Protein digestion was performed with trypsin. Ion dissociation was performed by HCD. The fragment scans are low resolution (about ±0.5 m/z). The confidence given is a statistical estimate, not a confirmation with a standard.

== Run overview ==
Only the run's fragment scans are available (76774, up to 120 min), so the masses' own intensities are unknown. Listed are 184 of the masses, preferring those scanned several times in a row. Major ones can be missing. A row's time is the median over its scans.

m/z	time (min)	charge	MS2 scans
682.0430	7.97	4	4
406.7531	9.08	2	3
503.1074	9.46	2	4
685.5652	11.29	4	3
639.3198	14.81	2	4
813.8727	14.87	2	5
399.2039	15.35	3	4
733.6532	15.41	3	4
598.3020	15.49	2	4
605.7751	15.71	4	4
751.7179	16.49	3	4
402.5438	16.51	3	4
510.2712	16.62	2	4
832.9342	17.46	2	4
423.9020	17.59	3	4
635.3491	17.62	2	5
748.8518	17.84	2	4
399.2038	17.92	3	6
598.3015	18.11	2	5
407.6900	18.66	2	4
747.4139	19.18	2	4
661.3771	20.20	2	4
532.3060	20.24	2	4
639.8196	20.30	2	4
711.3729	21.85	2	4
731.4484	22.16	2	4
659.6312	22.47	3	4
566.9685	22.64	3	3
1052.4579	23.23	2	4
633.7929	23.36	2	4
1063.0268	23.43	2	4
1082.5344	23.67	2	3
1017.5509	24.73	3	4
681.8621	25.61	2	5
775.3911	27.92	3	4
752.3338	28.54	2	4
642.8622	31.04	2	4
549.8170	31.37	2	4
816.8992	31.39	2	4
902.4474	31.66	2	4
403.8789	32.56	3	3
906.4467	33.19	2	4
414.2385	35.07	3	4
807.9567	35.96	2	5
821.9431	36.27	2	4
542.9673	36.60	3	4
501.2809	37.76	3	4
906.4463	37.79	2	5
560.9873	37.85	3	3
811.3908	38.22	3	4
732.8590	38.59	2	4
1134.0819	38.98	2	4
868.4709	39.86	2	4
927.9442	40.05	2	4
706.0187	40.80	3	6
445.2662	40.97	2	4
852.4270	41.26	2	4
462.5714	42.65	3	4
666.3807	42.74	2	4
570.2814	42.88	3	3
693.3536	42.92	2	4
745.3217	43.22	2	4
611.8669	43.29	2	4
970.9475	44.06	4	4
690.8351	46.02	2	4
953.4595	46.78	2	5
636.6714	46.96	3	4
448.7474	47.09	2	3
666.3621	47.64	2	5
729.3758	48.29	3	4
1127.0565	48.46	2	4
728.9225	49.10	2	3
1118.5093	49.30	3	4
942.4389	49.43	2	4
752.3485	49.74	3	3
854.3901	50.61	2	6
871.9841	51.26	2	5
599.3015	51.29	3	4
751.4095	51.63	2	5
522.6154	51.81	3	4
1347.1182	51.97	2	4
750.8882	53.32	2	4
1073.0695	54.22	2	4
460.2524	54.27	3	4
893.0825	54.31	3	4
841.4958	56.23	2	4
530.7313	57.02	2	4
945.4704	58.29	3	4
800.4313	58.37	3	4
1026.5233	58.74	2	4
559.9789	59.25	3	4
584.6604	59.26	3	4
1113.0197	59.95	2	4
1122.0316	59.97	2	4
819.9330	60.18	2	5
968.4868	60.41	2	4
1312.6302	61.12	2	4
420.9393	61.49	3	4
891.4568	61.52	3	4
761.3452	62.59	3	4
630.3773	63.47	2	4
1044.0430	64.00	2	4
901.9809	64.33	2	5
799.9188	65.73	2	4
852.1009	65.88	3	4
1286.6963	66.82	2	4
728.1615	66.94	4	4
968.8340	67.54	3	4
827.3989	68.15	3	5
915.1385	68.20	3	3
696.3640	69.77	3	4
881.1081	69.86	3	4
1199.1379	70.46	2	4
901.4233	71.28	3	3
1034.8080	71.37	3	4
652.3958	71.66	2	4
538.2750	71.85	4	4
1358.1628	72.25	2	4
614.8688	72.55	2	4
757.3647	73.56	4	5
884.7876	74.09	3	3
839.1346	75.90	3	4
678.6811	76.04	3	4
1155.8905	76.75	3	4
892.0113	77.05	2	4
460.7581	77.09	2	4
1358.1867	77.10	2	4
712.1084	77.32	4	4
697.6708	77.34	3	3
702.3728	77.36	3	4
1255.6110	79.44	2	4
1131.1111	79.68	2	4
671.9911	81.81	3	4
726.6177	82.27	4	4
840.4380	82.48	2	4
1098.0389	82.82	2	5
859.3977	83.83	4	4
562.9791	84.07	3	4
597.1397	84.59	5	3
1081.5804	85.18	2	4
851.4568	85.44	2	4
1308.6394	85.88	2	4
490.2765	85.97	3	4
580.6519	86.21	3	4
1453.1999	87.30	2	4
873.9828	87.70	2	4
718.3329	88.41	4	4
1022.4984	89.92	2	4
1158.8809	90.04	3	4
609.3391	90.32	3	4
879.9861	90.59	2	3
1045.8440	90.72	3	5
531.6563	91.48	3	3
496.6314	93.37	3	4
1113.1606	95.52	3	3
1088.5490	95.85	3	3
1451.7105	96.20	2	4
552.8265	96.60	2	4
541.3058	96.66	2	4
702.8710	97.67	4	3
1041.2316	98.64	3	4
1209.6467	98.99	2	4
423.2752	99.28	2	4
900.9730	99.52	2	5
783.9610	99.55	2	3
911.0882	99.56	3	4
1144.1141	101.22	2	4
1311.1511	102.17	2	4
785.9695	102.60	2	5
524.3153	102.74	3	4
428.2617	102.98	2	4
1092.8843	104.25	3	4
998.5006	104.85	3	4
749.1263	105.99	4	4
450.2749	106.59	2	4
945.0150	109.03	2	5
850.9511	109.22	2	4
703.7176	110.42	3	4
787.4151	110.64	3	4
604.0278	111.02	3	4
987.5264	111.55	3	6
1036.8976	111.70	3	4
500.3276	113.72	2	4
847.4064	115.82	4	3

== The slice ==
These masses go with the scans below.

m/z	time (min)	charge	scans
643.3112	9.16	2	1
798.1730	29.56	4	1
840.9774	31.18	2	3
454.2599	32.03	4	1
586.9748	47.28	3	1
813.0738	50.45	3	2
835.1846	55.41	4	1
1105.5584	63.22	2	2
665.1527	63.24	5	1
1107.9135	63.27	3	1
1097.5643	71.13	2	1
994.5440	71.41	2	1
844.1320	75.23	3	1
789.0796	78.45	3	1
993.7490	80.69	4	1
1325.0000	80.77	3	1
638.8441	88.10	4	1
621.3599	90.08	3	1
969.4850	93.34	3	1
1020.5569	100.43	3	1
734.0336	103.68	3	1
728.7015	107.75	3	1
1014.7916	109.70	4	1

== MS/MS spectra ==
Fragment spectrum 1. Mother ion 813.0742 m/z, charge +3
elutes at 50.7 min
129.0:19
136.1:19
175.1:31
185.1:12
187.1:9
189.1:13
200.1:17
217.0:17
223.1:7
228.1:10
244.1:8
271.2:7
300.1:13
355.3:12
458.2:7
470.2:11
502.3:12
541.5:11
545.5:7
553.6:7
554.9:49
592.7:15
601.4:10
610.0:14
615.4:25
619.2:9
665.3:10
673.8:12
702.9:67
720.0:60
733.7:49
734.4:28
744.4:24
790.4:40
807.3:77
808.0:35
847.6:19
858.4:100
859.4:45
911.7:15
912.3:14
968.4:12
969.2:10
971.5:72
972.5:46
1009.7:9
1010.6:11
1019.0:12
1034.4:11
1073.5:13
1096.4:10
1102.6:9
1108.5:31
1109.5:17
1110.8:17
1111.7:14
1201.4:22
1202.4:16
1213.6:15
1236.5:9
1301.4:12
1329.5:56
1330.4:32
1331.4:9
Peptide call: SEN[Deamidated]GYRTYTQQHLNELTLLR, 98%
Assigned peaks: 136.1 = immonium Y, 175.1 = y1, 189.1 = a2, 217.0 = b2, 271.2 = y2-NH3, 502.3 = y4, 554.9 = y9++, 592.7 = b10-NH3++ or b10-H2O++, 601.4 = b10++, 610.0 = y10-H2O++, 615.4 = y5, 619.2 = y10++, 665.3 = b11++, 702.9 = y17+++, 733.7 = b12++ or y12++, 744.4 = y6, 790.4 = b13++, 807.3 = p-H2O+++, 847.6 = b14++, 858.4 = y7, 859.4 = y7 isotope, 912.3 = b15++, 968.4 = b16++, 971.5 = y8, 972.5 = y8 isotope, 1019.0 = b17++, 1073.5 = b9, 1108.5 = y9, 1109.5 = y9 isotope, 1201.4 = b10, 1202.4 = b10 isotope, 1236.5 = y10, 1329.5 = b11, 1330.4 = b11 isotope

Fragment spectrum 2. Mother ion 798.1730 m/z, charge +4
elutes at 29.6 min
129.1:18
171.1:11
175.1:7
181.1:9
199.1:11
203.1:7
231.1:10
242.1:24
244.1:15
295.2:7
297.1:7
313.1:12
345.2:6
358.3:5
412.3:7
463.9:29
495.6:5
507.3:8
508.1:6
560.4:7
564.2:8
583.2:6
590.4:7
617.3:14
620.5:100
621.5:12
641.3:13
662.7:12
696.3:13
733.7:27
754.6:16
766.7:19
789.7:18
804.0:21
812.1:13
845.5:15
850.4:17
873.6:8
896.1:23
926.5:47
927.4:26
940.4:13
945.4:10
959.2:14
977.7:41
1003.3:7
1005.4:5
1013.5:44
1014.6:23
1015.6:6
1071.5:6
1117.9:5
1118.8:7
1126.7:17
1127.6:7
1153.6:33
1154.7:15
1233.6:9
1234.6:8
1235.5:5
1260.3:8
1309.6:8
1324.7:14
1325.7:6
Peptide call: ASTPSQVNGITGAKSPAPSNPTLSPSTPAKTPK, 99%
Assigned peaks: 129.1 = y1-H2O, 242.1 = b3-H2O, 244.1 = y2, 345.2 = y3, 463.9 = y9++, 507.3 = y10++, 641.3 = y6, 812.1 = y16++, 873.6 = y27+++, 896.1 = y18++, 926.5 = y9, 927.4 = y9 isotope, 945.4 = y29+++, 977.7 = y30+++, 1013.5 = y10, 1014.6 = y10 isotope, 1126.7 = y11, 1127.6 = y11 isotope, 1260.3 = y26++, 1309.6 = y27++, 1324.7 = y13, 1325.7 = y13 isotope

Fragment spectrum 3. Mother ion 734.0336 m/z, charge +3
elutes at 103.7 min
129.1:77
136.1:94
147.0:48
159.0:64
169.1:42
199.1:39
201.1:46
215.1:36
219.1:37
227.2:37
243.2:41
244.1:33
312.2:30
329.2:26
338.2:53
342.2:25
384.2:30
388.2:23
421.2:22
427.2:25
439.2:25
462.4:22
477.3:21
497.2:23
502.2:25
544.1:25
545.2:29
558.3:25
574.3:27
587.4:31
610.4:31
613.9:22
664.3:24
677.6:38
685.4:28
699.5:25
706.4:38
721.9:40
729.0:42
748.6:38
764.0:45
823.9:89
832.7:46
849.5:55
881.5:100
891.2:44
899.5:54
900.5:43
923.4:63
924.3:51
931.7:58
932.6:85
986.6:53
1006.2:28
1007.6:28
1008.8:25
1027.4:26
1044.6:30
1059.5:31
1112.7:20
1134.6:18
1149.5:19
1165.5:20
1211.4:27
Peptide call: [Gln->pyro-Glu]-QLLTDNMDILHAM[Oxidation]KDALMK, 45%; alternatively [Gln->pyro-Glu]-QLLTDNMDILHAMKDALM[Oxidation]K, 45%
Positional isomers that this scan does not fully resolve.
Assigned peaks (best match): 129.1 = y1-H2O, 147.0 = y1, 338.2 = b3, 421.2 = b4-H2O, 439.2 = b4, 587.4 = y10++, 685.4 = b18+++, 748.6 = b13++, 823.9 = y14++, 881.5 = y15++, 923.4 = y8, 1027.4 = b9 or b18++

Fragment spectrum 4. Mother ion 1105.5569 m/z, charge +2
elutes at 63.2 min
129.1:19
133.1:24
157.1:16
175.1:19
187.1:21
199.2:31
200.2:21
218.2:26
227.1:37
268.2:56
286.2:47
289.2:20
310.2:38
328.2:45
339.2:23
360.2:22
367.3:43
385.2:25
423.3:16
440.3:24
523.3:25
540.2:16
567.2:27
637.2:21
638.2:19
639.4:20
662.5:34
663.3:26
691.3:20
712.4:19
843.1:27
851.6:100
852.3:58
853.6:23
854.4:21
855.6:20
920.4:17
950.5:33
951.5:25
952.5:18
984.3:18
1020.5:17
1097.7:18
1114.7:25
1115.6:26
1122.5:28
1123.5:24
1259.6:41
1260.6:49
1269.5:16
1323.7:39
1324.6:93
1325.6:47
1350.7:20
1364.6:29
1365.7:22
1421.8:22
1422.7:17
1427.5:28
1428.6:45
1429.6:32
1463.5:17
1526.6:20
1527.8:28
Peptide call: IITIGSVVGTM[Oxidation]GN[Deamidated]GGQANYAAAK, 80%; alternatively IITIGSVVGTM[Oxidation]GNGGQAN[Deamidated]YAAAK, 10%; alternatively IITIGSVVGTM[Oxidation]GNGGQ[Deamidated]ANYAAAK, 5%
Positional isomers that this scan does not fully resolve.
Assigned peaks (best match): 129.1 = y1-H2O, 199.2 = a2, 218.2 = y2, 227.1 = b2, 289.2 = y3, 310.2 = b3-H2O, 328.2 = b3, 360.2 = y4, 423.3 = b4-H2O, 523.3 = y5, 637.2 = y6, 691.3 = y7-NH3, 950.5 = y10, 951.5 = y10 isotope, 1122.5 = y12, 1123.5 = y12 isotope, 1260.6 = b13, 1269.5 = y13, 1427.5 = y15, 1526.6 = y16

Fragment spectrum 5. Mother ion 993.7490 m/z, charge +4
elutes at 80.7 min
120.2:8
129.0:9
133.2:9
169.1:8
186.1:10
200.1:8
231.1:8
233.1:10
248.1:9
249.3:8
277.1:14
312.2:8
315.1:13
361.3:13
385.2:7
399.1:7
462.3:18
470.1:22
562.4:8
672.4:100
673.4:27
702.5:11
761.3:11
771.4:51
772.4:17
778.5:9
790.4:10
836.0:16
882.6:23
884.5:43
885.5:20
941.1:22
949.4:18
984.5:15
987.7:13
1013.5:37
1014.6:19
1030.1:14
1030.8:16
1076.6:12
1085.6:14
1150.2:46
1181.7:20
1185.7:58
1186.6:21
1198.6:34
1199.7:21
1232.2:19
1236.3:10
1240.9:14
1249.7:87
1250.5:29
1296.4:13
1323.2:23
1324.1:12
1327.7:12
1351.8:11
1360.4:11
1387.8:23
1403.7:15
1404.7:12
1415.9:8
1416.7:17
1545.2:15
Peptide call: ATTEPDGSRYIEVHNPLSTTEAQFEGQEIVPITLTK, 99%
Assigned peaks: 120.2 = immonium F, 129.0 = y1-H2O, 231.1 = y2-NH3, 248.1 = y2, 361.3 = y3, 385.2 = b4-H2O, 462.3 = y4, 672.4 = y6, 673.4 = y6 isotope, 771.4 = y7, 772.4 = y7 isotope, 836.0 = b15++, 882.6 = b24+++, 884.5 = y8, 885.5 = y8 isotope, 941.1 = b17++, 984.5 = b18++, 1013.5 = y9, 1014.6 = y9 isotope, 1030.1 = b28+++, 1076.6 = b20-H2O++, 1085.6 = b20++, 1150.2 = b21++, 1181.7 = y11-NH3, 1185.7 = b22++, 1198.6 = y11, 1199.7 = y11 isotope, 1249.7 = b23++, 1323.2 = b24++, 1327.7 = y12, 1387.8 = b25++, 1545.2 = b28++

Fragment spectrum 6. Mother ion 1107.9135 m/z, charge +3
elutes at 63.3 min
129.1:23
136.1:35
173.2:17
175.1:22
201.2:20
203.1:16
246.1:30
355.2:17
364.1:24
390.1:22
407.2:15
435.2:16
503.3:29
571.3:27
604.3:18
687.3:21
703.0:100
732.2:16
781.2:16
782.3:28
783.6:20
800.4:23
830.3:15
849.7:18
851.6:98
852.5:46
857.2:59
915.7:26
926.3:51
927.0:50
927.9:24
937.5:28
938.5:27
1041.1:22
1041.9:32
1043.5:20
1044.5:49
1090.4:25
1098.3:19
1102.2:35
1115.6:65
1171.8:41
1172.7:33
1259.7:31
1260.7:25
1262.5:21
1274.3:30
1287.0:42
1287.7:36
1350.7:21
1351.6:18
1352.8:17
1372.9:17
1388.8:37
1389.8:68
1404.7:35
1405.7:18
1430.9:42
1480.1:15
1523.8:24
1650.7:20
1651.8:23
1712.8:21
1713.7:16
Peptide call: SLYVDTAPMRGQIQDIEPEQIHLAIKEAR, 90%
Assigned peaks: 136.1 = immonium Y, 173.2 = a2, 175.1 = y1, 201.2 = b2, 246.1 = y2, 364.1 = b3, 435.2 = a4, 503.3 = y4, 687.3 = y6, 703.0 = y12++, 732.2 = b7-H2O, 781.2 = b14++, 782.3 = y20+++, 783.6 = y7-NH3, 800.4 = y7, 915.7 = y24+++, 937.5 = y8, 1102.2 = p-H2O+++, 1287.0 = y22++, 1372.9 = y24++, 1404.7 = y12, 1405.7 = y12 isotope, 1480.1 = y26++

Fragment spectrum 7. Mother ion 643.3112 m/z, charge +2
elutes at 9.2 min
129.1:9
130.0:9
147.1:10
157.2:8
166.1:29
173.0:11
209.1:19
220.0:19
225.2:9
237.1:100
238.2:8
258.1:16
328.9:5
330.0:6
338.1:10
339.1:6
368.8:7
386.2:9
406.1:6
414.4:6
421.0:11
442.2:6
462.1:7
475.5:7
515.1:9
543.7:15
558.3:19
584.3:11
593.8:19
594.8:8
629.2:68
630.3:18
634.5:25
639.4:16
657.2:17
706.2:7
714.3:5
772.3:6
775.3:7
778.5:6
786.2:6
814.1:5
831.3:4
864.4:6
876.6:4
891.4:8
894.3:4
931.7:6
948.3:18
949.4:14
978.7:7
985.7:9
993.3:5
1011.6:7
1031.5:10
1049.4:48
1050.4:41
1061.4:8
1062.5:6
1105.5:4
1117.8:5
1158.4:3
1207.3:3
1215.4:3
Peptide call: VHTGFDPQEQK, 99%
Assigned peaks: 147.1 = y1, 209.1 = a2, 220.0 = b2-NH3, 237.1 = b2, 258.1 = y2-NH3, 338.1 = b3, 386.2 = y3-H2O, 515.1 = y4-NH3, 593.8 = y10++, 629.2 = y5, 630.3 = y5 isotope, 634.5 = p-H2O++, 657.2 = b6, 864.4 = b8-H2O, 891.4 = y7, 948.3 = y8, 949.4 = y8 isotope, 993.3 = b9-H2O, 1031.5 = y9-H2O, 1049.4 = y9

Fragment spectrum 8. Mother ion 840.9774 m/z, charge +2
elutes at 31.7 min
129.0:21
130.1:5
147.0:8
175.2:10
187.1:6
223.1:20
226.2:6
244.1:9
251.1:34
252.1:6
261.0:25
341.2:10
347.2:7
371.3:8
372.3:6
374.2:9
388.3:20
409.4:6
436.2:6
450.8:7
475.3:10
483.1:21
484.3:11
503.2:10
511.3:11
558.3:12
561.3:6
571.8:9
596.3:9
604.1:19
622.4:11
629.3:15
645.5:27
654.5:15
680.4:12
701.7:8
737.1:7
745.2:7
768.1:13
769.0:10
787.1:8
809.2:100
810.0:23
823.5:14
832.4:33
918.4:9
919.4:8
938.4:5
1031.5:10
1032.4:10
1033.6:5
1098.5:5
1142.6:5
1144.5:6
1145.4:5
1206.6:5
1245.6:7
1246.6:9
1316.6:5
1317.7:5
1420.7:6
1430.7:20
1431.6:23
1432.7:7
Peptide call: TIRIPVHM[Oxidation]IETINK, 99%
Assigned peaks: 129.0 = y1-H2O, 147.0 = y1, 187.1 = a2, 244.1 = y2-NH3, 261.0 = y2, 371.3 = b3, 374.2 = y3, 409.4 = b7++, 475.3 = y4, 604.1 = y5, 654.5 = b11++, 680.4 = b6, 768.1 = b13++, 1206.6 = b10, 1420.7 = b12

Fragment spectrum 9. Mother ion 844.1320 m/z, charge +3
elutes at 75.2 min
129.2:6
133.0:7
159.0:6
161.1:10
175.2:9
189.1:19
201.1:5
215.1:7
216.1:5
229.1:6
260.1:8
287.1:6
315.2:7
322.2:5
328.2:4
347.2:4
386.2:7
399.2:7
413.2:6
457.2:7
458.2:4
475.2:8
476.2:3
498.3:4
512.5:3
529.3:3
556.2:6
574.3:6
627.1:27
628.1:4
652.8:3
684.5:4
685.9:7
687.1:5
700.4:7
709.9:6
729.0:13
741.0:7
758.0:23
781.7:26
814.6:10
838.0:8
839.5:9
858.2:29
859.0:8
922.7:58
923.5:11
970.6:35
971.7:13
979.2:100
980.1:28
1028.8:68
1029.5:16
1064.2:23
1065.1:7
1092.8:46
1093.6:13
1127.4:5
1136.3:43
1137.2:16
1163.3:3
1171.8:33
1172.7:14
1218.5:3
Peptide call: GMASGAVIESFLDKGRGPVATVLVR, 99%
Assigned peaks: 161.1 = a2, 175.2 = y1, 189.1 = b2, 260.1 = b3, 347.2 = b4, 386.2 = b5-H2O, 457.2 = b6-H2O, 475.2 = b6, 556.2 = b7-H2O, 574.3 = b7, 627.1 = y12++, 684.5 = y13++, 729.0 = y21+++, 741.0 = y14++, 758.0 = y22+++, 781.7 = y23+++, 814.6 = y15++, 858.2 = y16++, 922.7 = y17++, 979.2 = y18++, 1028.8 = y19++, 1092.8 = y21++, 1136.3 = y22++, 1171.8 = y23++

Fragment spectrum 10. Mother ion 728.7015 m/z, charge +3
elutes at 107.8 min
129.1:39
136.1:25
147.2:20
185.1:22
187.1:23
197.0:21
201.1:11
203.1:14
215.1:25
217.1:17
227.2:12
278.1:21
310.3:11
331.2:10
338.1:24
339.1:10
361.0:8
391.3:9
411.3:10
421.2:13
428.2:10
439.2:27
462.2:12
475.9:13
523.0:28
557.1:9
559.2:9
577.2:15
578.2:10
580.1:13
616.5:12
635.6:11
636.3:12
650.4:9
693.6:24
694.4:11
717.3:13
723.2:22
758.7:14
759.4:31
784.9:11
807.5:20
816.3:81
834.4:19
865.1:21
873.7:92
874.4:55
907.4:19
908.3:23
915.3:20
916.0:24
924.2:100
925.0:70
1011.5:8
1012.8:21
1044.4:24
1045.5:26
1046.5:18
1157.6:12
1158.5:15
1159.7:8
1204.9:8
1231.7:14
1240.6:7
Peptide call: [Gln->pyro-Glu]-QLLTDNMDILHAMKDALMK, 99%
Assigned peaks: 129.1 = y1-H2O, 147.2 = y1, 197.0 = a2, 278.1 = y2, 310.3 = a3, 338.1 = b3, 391.3 = y3, 421.2 = b4-H2O, 439.2 = b4, 462.2 = y4, 523.0 = y9++, 559.2 = y5-H2O, 577.2 = y5, 616.5 = y16+++, 636.3 = y11++ or b17+++, 693.6 = y12++, 816.3 = y14++, 873.7 = y15++, 907.4 = y8, 924.2 = y16++, 1044.4 = y9, 1157.6 = y10

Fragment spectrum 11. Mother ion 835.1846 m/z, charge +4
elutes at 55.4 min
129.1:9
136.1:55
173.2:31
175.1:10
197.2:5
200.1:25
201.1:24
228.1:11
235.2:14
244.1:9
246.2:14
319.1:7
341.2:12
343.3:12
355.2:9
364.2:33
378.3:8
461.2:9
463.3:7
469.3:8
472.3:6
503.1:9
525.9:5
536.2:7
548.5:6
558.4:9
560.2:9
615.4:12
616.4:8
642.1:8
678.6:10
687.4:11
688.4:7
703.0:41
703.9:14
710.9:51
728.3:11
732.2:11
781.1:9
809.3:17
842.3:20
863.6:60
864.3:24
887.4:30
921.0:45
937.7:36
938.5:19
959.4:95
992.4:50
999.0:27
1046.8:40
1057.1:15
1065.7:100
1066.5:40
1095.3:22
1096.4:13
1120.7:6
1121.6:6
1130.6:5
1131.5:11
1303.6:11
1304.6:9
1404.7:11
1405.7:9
Relative to scan 6, the neutral mass is about 15.99 Da heavier. Shared peaks include scan 6's b3, y1, y2, y4, y6, y8, y12 and y12++. Moved by the same mass, divided by the ion's charge: that scan's y24+++ to 921.0.
Peptide call: SLYVDTAPM[Oxidation]RGQIQDIEPEQIHLAIKEAR, 99%
Assigned peaks: 136.1 = immonium Y, 173.2 = a2, 175.1 = y1, 228.1 = y2-H2O, 246.2 = y2, 364.2 = b3, 463.3 = b4, 469.3 = y8++, 503.1 = y4, 525.9 = y9++, 560.2 = b5-H2O, 687.4 = y6, 703.0 = y12++, 863.6 = y22+++, 887.4 = y23+++, 921.0 = y24+++, 937.7 = y8, 938.5 = y8 isotope, 959.4 = y25+++, 992.4 = y26+++, 1046.8 = y27+++, 1057.1 = y18-H2O++, 1404.7 = y12, 1405.7 = y12 isotope

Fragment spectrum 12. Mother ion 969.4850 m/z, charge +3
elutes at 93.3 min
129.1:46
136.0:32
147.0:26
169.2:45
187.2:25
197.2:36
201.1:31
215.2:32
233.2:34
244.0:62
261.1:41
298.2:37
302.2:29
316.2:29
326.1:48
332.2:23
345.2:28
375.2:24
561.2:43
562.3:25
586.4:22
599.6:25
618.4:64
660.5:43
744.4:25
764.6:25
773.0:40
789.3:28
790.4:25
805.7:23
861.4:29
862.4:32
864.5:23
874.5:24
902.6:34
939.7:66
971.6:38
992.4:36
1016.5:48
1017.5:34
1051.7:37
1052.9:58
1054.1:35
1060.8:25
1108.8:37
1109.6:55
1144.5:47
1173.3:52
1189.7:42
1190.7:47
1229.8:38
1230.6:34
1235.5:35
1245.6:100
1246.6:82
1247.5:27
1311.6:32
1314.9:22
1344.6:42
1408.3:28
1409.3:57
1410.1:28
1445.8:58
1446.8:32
Peptide call: ASEKDSGSVMQDLLTVTQNLEVSETPK, 99%
Assigned peaks: 129.1 = y1-H2O, 147.0 = y1, 244.0 = y2, 345.2 = y3, 561.2 = y5, 660.5 = y6, 789.3 = y7, 861.4 = b9, 902.6 = y8, 992.4 = b10, 1016.5 = y9, 1017.5 = y9 isotope, 1144.5 = y10, 1235.5 = b12, 1245.6 = y11, 1246.6 = y11 isotope, 1344.6 = y12, 1445.8 = y13, 1446.8 = y13 isotope

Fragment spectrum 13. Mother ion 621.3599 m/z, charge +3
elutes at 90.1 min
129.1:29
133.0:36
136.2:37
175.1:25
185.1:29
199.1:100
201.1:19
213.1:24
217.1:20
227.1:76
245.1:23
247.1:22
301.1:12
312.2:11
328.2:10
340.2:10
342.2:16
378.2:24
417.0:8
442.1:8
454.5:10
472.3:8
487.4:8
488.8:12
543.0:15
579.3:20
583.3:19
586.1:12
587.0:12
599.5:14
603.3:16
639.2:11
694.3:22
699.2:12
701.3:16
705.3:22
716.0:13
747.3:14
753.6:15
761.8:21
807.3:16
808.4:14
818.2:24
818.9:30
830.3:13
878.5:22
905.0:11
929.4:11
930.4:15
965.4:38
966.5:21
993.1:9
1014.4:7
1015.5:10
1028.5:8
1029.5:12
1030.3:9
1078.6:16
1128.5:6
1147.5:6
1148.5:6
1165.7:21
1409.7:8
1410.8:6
Peptide call: LLLLDESLSALDYKLR, 99%
Assigned peaks: 136.2 = immonium Y, 175.1 = y1, 199.1 = a2, 227.1 = b2, 312.2 = a3, 340.2 = b3, 579.3 = y4, 583.3 = y10++, 694.3 = y5, 705.3 = y12++, 761.8 = y13++, 807.3 = y6, 818.9 = y14++, 878.5 = y7, 965.4 = y8, 966.5 = y8 isotope, 1078.6 = y9, 1147.5 = y10-H2O, 1165.7 = y10, 1409.7 = y12, 1410.8 = y12 isotope

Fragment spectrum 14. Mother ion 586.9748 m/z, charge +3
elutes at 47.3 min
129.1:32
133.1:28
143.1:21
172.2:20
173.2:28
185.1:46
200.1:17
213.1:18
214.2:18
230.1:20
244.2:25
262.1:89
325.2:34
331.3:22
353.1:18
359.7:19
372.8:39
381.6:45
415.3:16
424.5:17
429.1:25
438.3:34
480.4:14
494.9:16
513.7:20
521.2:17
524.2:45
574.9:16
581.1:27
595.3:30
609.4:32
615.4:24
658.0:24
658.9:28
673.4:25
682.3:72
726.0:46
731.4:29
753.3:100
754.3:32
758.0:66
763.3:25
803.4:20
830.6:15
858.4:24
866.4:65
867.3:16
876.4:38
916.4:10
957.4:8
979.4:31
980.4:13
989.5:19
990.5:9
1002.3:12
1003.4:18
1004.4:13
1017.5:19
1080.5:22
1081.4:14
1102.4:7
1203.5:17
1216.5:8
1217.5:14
Peptide call: QAGIATHTLIASAFDSR, 99%
Assigned peaks: 200.1 = b2, 244.2 = y2-H2O, 262.1 = y2, 353.1 = b4-NH3, 381.6 = b8-H2O++, 438.3 = b9-H2O++, 494.9 = b10-H2O++, 524.2 = y4, 581.1 = p-H2O+++, 595.3 = y5, 609.4 = y11++, 682.3 = y6, 753.3 = y7, 754.3 = y7 isotope, 763.3 = b8-NH3, 866.4 = y8, 867.3 = y8 isotope, 979.4 = y9, 980.4 = y9 isotope, 989.5 = b10-NH3, 990.5 = b10-NH3 isotope, 1080.5 = y10, 1081.4 = y10 isotope, 1217.5 = y11

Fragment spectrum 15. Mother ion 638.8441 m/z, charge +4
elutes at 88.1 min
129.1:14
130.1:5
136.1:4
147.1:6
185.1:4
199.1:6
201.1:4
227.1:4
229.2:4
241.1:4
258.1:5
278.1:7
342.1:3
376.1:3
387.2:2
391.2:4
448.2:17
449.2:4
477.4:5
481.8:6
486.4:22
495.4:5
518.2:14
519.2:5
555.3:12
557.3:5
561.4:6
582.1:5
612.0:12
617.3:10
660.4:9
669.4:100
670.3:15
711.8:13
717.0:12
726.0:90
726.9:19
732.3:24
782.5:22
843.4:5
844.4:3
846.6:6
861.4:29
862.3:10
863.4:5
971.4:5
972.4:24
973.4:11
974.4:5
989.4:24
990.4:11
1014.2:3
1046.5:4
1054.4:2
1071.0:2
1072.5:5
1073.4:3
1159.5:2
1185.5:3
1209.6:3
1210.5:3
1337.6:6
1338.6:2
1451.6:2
Peptide call: KYTN[Deamidated]RGLQFLDLIQEGNIGLMK, 60%; alternatively KYTNRGLQ[Deamidated]FLDLIQEGNIGLMK, 30%
Positional isomers that this scan does not fully resolve.
Assigned peaks (best match): 129.1 = y1-H2O, 136.1 = immonium Y, 147.1 = y1, 278.1 = y2, 376.1 = b3-NH3, 391.2 = y3, 448.2 = y4, 449.2 = y4 isotope, 481.8 = b8++, 495.4 = y9++, 555.3 = b9++, 561.4 = y5, 612.0 = b10++, 660.4 = b11-H2O++, 669.4 = b11++, 717.0 = b12-H2O++, 726.0 = b12++, 732.3 = y7, 782.5 = b13++, 843.4 = y8-H2O, 846.6 = b14++, 861.4 = y8, 862.3 = y8 isotope, 971.4 = y9-H2O, 972.4 = y9-NH3, 973.4 = y9-NH3 isotope, 989.4 = y9, 990.4 = y9 isotope, 1337.6 = b11, 1338.6 = b11 isotope

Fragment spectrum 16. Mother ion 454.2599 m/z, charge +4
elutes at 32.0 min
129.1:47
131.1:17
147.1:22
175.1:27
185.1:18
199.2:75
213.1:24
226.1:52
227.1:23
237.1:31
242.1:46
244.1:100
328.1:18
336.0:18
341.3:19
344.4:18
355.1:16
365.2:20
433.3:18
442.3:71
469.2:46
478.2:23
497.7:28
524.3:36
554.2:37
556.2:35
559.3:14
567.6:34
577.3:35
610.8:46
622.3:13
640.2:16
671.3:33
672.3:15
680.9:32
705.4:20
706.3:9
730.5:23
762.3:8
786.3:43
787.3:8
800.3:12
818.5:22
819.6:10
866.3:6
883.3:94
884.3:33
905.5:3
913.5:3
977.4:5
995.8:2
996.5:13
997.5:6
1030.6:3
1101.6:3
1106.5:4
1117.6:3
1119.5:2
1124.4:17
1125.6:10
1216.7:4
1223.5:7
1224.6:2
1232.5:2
Peptide call: IIQVHVKIPDDSPQPK, 99%
Assigned peaks: 129.1 = y1-H2O, 147.1 = y1, 199.2 = a2, 226.1 = y2-H2O, 244.1 = y2, 355.1 = b3, 433.3 = y8-H2O++, 442.3 = y8++, 469.2 = y4, 556.2 = y5, 567.6 = y15+++, 671.3 = y6, 672.3 = y6 isotope, 680.9 = y12++, 730.5 = y13++, 786.3 = y7, 787.3 = y7 isotope, 818.5 = b7, 819.6 = b7 isotope, 866.3 = y8-NH3, 883.3 = y8, 884.3 = y8 isotope, 913.5 = b8-H2O, 996.5 = y9, 997.5 = y9 isotope, 1106.5 = y10-H2O, 1124.4 = y10, 1125.6 = y10 isotope, 1223.5 = y11, 1224.6 = y11 isotope

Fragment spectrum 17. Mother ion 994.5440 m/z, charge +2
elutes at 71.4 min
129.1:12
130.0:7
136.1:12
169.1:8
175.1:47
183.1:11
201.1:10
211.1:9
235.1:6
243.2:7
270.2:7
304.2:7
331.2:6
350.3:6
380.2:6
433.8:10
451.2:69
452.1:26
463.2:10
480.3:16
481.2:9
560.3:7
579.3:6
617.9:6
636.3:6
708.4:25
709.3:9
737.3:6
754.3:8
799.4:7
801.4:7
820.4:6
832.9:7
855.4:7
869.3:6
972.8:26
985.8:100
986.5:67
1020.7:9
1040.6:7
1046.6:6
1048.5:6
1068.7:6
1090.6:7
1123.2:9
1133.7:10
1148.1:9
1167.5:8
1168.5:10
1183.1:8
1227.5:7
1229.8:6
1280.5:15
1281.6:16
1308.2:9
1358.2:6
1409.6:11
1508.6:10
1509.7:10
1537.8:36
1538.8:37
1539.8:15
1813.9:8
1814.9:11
Peptide call: LPIRVELQALTTSDFER, 99%
Assigned peaks: 175.1 = y1, 183.1 = a2, 211.1 = b2, 304.2 = y2, 451.2 = y3, 452.1 = y3 isotope, 463.2 = b4-NH3, 480.3 = b4, 579.3 = b5, 617.9 = b11++, 636.3 = y5-NH3, 708.4 = b6, 709.3 = b6 isotope, 737.3 = y6-NH3, 754.3 = y6, 832.9 = y14++, 855.4 = y7, 985.8 = p-H2O++, 1020.7 = b9, 1133.7 = b10, 1167.5 = y10, 1280.5 = y11, 1409.6 = y12, 1508.6 = y13, 1509.7 = y13 isotope, 1537.8 = b14, 1538.8 = b14 isotope, 1813.9 = b16, 1814.9 = b16 isotope

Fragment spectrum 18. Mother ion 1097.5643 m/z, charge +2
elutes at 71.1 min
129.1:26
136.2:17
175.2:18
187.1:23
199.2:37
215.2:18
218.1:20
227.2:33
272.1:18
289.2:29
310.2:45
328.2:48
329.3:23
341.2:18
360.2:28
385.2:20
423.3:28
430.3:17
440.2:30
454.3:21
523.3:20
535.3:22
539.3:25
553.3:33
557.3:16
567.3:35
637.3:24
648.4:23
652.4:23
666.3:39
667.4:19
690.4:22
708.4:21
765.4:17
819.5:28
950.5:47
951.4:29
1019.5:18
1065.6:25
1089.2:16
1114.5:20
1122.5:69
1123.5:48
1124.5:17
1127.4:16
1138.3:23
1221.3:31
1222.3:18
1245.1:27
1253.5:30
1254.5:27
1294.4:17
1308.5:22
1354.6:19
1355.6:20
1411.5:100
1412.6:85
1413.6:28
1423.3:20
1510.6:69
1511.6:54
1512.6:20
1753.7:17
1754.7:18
Peptide call: IITIGSVVGTMGN[Deamidated]GGQANYAAAK, 95%
Assigned peaks: 129.1 = y1-H2O, 136.2 = immonium Y, 199.2 = a2, 218.1 = y2, 227.2 = b2, 272.1 = y3-NH3, 289.2 = y3, 310.2 = b3-H2O, 328.2 = b3, 360.2 = y4, 423.3 = b4-H2O, 523.3 = y5, 557.3 = a6, 567.3 = b6-H2O, 637.3 = y6, 666.3 = b7-H2O, 667.4 = b7-H2O isotope, 690.4 = y7-H2O, 708.4 = y7, 765.4 = b8-H2O, 950.5 = y10, 951.4 = y10 isotope, 1065.6 = y11, 1122.5 = y12, 1123.5 = y12 isotope, 1253.5 = y13, 1254.5 = y13 isotope, 1354.6 = y14, 1355.6 = y14 isotope, 1411.5 = y15, 1412.6 = y15 isotope, 1510.6 = y16, 1511.6 = y16 isotope, 1753.7 = y19, 1754.7 = y19 isotope

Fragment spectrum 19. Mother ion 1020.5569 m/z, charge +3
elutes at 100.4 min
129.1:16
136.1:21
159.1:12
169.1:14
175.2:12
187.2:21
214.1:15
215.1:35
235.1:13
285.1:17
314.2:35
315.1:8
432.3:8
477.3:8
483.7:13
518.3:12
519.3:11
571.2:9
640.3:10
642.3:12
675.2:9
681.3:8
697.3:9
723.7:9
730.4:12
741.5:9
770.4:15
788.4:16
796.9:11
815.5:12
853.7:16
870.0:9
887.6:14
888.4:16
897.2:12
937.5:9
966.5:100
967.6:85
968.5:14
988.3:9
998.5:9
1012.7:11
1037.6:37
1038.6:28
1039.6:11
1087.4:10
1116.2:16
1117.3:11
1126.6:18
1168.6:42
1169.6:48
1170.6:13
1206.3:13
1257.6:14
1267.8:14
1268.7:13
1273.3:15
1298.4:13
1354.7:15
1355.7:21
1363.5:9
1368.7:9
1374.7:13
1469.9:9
Peptide call: TLVYPAK[Trimethyl]MTDSNTQLSVMAPVGAALLGLR, 80%
Assigned peaks: 136.1 = immonium Y, 175.2 = y1, 187.2 = a2, 215.1 = b2, 314.2 = b3, 477.3 = b4, 571.2 = y5, 642.3 = y6, 770.4 = y8, 788.4 = b14-NH3++ or b14-H2O++, 796.9 = b14++, 815.5 = b7, 853.7 = b15++, 897.2 = b16++ or y18-H2O++, 937.5 = b17-H2O++, 966.5 = y10, 1037.6 = y11, 1038.6 = y11 isotope, 1168.6 = y12, 1267.8 = y13, 1268.7 = y13 isotope, 1354.7 = y14, 1363.5 = b12

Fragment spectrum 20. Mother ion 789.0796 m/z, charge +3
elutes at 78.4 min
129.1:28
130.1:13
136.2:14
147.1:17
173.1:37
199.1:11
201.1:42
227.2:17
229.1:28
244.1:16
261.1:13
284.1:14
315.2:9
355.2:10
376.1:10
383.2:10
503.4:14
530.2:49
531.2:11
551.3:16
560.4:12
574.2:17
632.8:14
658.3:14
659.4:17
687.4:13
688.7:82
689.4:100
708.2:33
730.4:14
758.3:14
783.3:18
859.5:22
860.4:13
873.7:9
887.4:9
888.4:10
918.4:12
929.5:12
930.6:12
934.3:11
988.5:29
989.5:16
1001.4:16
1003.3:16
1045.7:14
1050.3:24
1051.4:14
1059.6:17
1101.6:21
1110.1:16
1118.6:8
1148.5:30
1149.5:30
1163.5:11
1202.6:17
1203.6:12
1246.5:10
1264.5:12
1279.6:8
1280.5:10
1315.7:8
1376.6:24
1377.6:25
Peptide call: GADLRYNMELTLEEAVRGVTK, 99%
Assigned peaks: 129.1 = b2 or y1-H2O, 136.2 = immonium Y, 147.1 = y1, 244.1 = b3, 551.3 = y10++, 560.4 = y5, 632.8 = b11++, 658.3 = y12++ or b6-H2O, 659.4 = y6, 689.4 = b12++, 708.2 = y18+++, 730.4 = y7, 783.3 = p-H2O+++, 859.5 = y8, 860.4 = y8 isotope, 988.5 = y9, 989.5 = y9 isotope, 1050.3 = b9, 1051.4 = b9 isotope, 1059.6 = b19++, 1101.6 = y10, 1110.1 = b20++ or y19-H2O++, 1163.5 = b10, 1202.6 = y11, 1203.6 = y11 isotope, 1246.5 = b11-H2O, 1264.5 = b11, 1315.7 = y12, 1377.6 = b12

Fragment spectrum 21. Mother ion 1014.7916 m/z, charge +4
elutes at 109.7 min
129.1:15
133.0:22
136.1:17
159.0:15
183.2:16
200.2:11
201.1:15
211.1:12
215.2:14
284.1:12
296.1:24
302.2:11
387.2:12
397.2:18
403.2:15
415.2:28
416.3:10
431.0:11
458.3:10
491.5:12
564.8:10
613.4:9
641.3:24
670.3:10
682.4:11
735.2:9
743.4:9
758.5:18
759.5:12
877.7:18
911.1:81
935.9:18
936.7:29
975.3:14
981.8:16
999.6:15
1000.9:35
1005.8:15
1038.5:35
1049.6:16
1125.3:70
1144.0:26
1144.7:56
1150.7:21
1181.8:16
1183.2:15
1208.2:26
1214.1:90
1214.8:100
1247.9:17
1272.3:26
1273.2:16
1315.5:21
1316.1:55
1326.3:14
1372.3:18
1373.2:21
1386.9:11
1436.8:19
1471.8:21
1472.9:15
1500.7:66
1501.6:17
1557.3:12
Peptide call: LSITPLGPYIGAQISGADLTRPLSDNQFEQLYHAVLR isolated at M+2, 80%; alternatively LSITPLGPYIGAQ[Deamidated]ISGADLTRPLSDNQFEQLYHAVLR isolated at M+1, 15%
A deamidated peptide is hard to tell from a heavier isotope of the unmodified one.
Assigned peaks (best match): 136.1 = immonium Y, 183.2 = b2-H2O, 201.1 = b2, 296.1 = b3-H2O, 387.2 = y3, 397.2 = b4-H2O, 415.2 = b4, 416.3 = b4 isotope, 458.3 = y4, 564.8 = y9++, 682.4 = b7, 758.5 = y6, 877.7 = y23+++ or b18++, 981.8 = y26+++ or y8-H2O, 999.6 = y8, 1000.9 = y27+++, 1038.5 = y28+++, 1125.3 = y30+++, 1144.0 = y31+++, 1150.7 = y19++, 1181.8 = y32+++, 1208.2 = y20++, 1214.1 = y33+++, 1247.9 = y34+++, 1272.3 = y22++, 1316.1 = y23++, 1326.3 = b26++, 1372.3 = y24++, 1471.8 = y26++, 1500.7 = y27++, 1557.3 = y28++

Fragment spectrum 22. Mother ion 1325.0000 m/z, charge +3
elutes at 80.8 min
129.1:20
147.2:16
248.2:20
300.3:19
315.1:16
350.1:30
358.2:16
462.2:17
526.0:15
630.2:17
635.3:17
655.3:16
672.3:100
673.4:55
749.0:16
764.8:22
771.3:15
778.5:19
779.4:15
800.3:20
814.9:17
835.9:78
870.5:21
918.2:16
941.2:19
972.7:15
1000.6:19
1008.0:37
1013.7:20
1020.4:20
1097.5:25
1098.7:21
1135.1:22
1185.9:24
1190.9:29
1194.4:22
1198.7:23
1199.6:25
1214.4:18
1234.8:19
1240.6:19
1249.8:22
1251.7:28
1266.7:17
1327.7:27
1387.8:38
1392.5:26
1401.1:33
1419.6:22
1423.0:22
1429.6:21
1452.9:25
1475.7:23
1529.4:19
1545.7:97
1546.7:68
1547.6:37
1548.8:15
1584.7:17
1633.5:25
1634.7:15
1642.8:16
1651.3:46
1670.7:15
Peptide call: ATTEPDGSRYIEVHNPLSTTEAQFEGQEIVPITLTK isolated at M+1, 85%
Assigned peaks: 129.1 = y1-H2O, 147.2 = y1, 248.2 = y2, 462.2 = y4, 672.3 = b7 or y6, 771.3 = y7, 835.9 = b15++, 941.2 = b17++, 1013.7 = y9, 1185.9 = b22++, 1190.9 = y32+++, 1198.7 = y11, 1240.6 = b23-H2O++, 1249.8 = b23++, 1327.7 = y12, 1387.8 = b25++, 1419.6 = b13, 1529.4 = y27++, 1670.7 = b15

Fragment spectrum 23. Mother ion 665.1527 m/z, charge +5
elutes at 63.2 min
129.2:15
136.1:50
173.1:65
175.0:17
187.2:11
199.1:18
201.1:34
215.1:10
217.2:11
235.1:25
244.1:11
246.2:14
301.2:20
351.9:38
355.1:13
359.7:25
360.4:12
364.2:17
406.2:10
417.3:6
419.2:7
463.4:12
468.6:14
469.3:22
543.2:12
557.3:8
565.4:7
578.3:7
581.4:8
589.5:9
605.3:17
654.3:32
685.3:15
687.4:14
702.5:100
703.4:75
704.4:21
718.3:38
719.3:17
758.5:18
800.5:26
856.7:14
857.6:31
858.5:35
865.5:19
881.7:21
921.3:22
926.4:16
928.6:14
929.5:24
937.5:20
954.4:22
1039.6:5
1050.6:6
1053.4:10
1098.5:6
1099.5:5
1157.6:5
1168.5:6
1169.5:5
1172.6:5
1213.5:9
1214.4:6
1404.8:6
The same neutral mass as scan 6, in a different charge state and at about the same time. Shared peaks include scan 6's b2, b3, y1, y2, y6, y7, y8 and y12.
Peptide call: SLYVDTAPMRGQIQDIEPEQIHLAIKEAR, 99%
Assigned peaks: 136.1 = immonium Y, 173.1 = a2, 175.0 = y1, 201.1 = b2, 246.2 = y2, 364.2 = b3, 463.4 = b4, 469.3 = y8++, 578.3 = b5, 654.3 = y11++, 687.4 = y6, 800.5 = y7, 858.5 = y22+++, 881.7 = y15++, 937.5 = y8, 1050.6 = y9, 1172.6 = y20++, 1404.8 = y12

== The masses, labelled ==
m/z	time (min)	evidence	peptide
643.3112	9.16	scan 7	VHTGFDPQEQK
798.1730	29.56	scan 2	ASTPSQVNGITGAKSPAPSNPTLSPSTPAKTPK
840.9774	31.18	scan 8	TIRIPVHM[Oxidation]IETINK
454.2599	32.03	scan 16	IIQVHVKIPDDSPQPK
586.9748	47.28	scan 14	QAGIATHTLIASAFDSR
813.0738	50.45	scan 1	SEN[Deamidated]GYRTYTQQHLNELTLLR
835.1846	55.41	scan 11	SLYVDTAPM[Oxidation]RGQIQDIEPEQIHLAIKEAR
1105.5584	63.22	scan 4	IITIGSVVGTM[Oxidation]GN[Deamidated]GGQANYAAAK (site uncertain)
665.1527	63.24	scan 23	SLYVDTAPMRGQIQDIEPEQIHLAIKEAR
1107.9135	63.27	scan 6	SLYVDTAPMRGQIQDIEPEQIHLAIKEAR
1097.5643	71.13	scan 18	IITIGSVVGTMGN[Deamidated]GGQANYAAAK
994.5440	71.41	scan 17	LPIRVELQALTTSDFER
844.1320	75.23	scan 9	GMASGAVIESFLDKGRGPVATVLVR
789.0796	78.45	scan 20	GADLRYNMELTLEEAVRGVTK
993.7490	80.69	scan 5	ATTEPDGSRYIEVHNPLSTTEAQFEGQEIVPITLTK
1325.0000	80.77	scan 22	ATTEPDGSRYIEVHNPLSTTEAQFEGQEIVPITLTK isolated at M+1
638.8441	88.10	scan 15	KYTN[Deamidated]RGLQFLDLIQEGNIGLMK (site uncertain)
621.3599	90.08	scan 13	LLLLDESLSALDYKLR
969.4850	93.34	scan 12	ASEKDSGSVMQDLLTVTQNLEVSETPK
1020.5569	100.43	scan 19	TLVYPAK[Trimethyl]MTDSNTQLSVMAPVGAALLGLR (uncertain)
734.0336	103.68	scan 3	[Gln->pyro-Glu]-QLLTDNMDILHAM[Oxidation]KDALMK (site uncertain)
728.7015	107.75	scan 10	[Gln->pyro-Glu]-QLLTDNMDILHAMKDALMK
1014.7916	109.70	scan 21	LSITPLGPYIGAQISGADLTRPLSDNQFEQLYHAVLR isolated at M+2 (uncertain)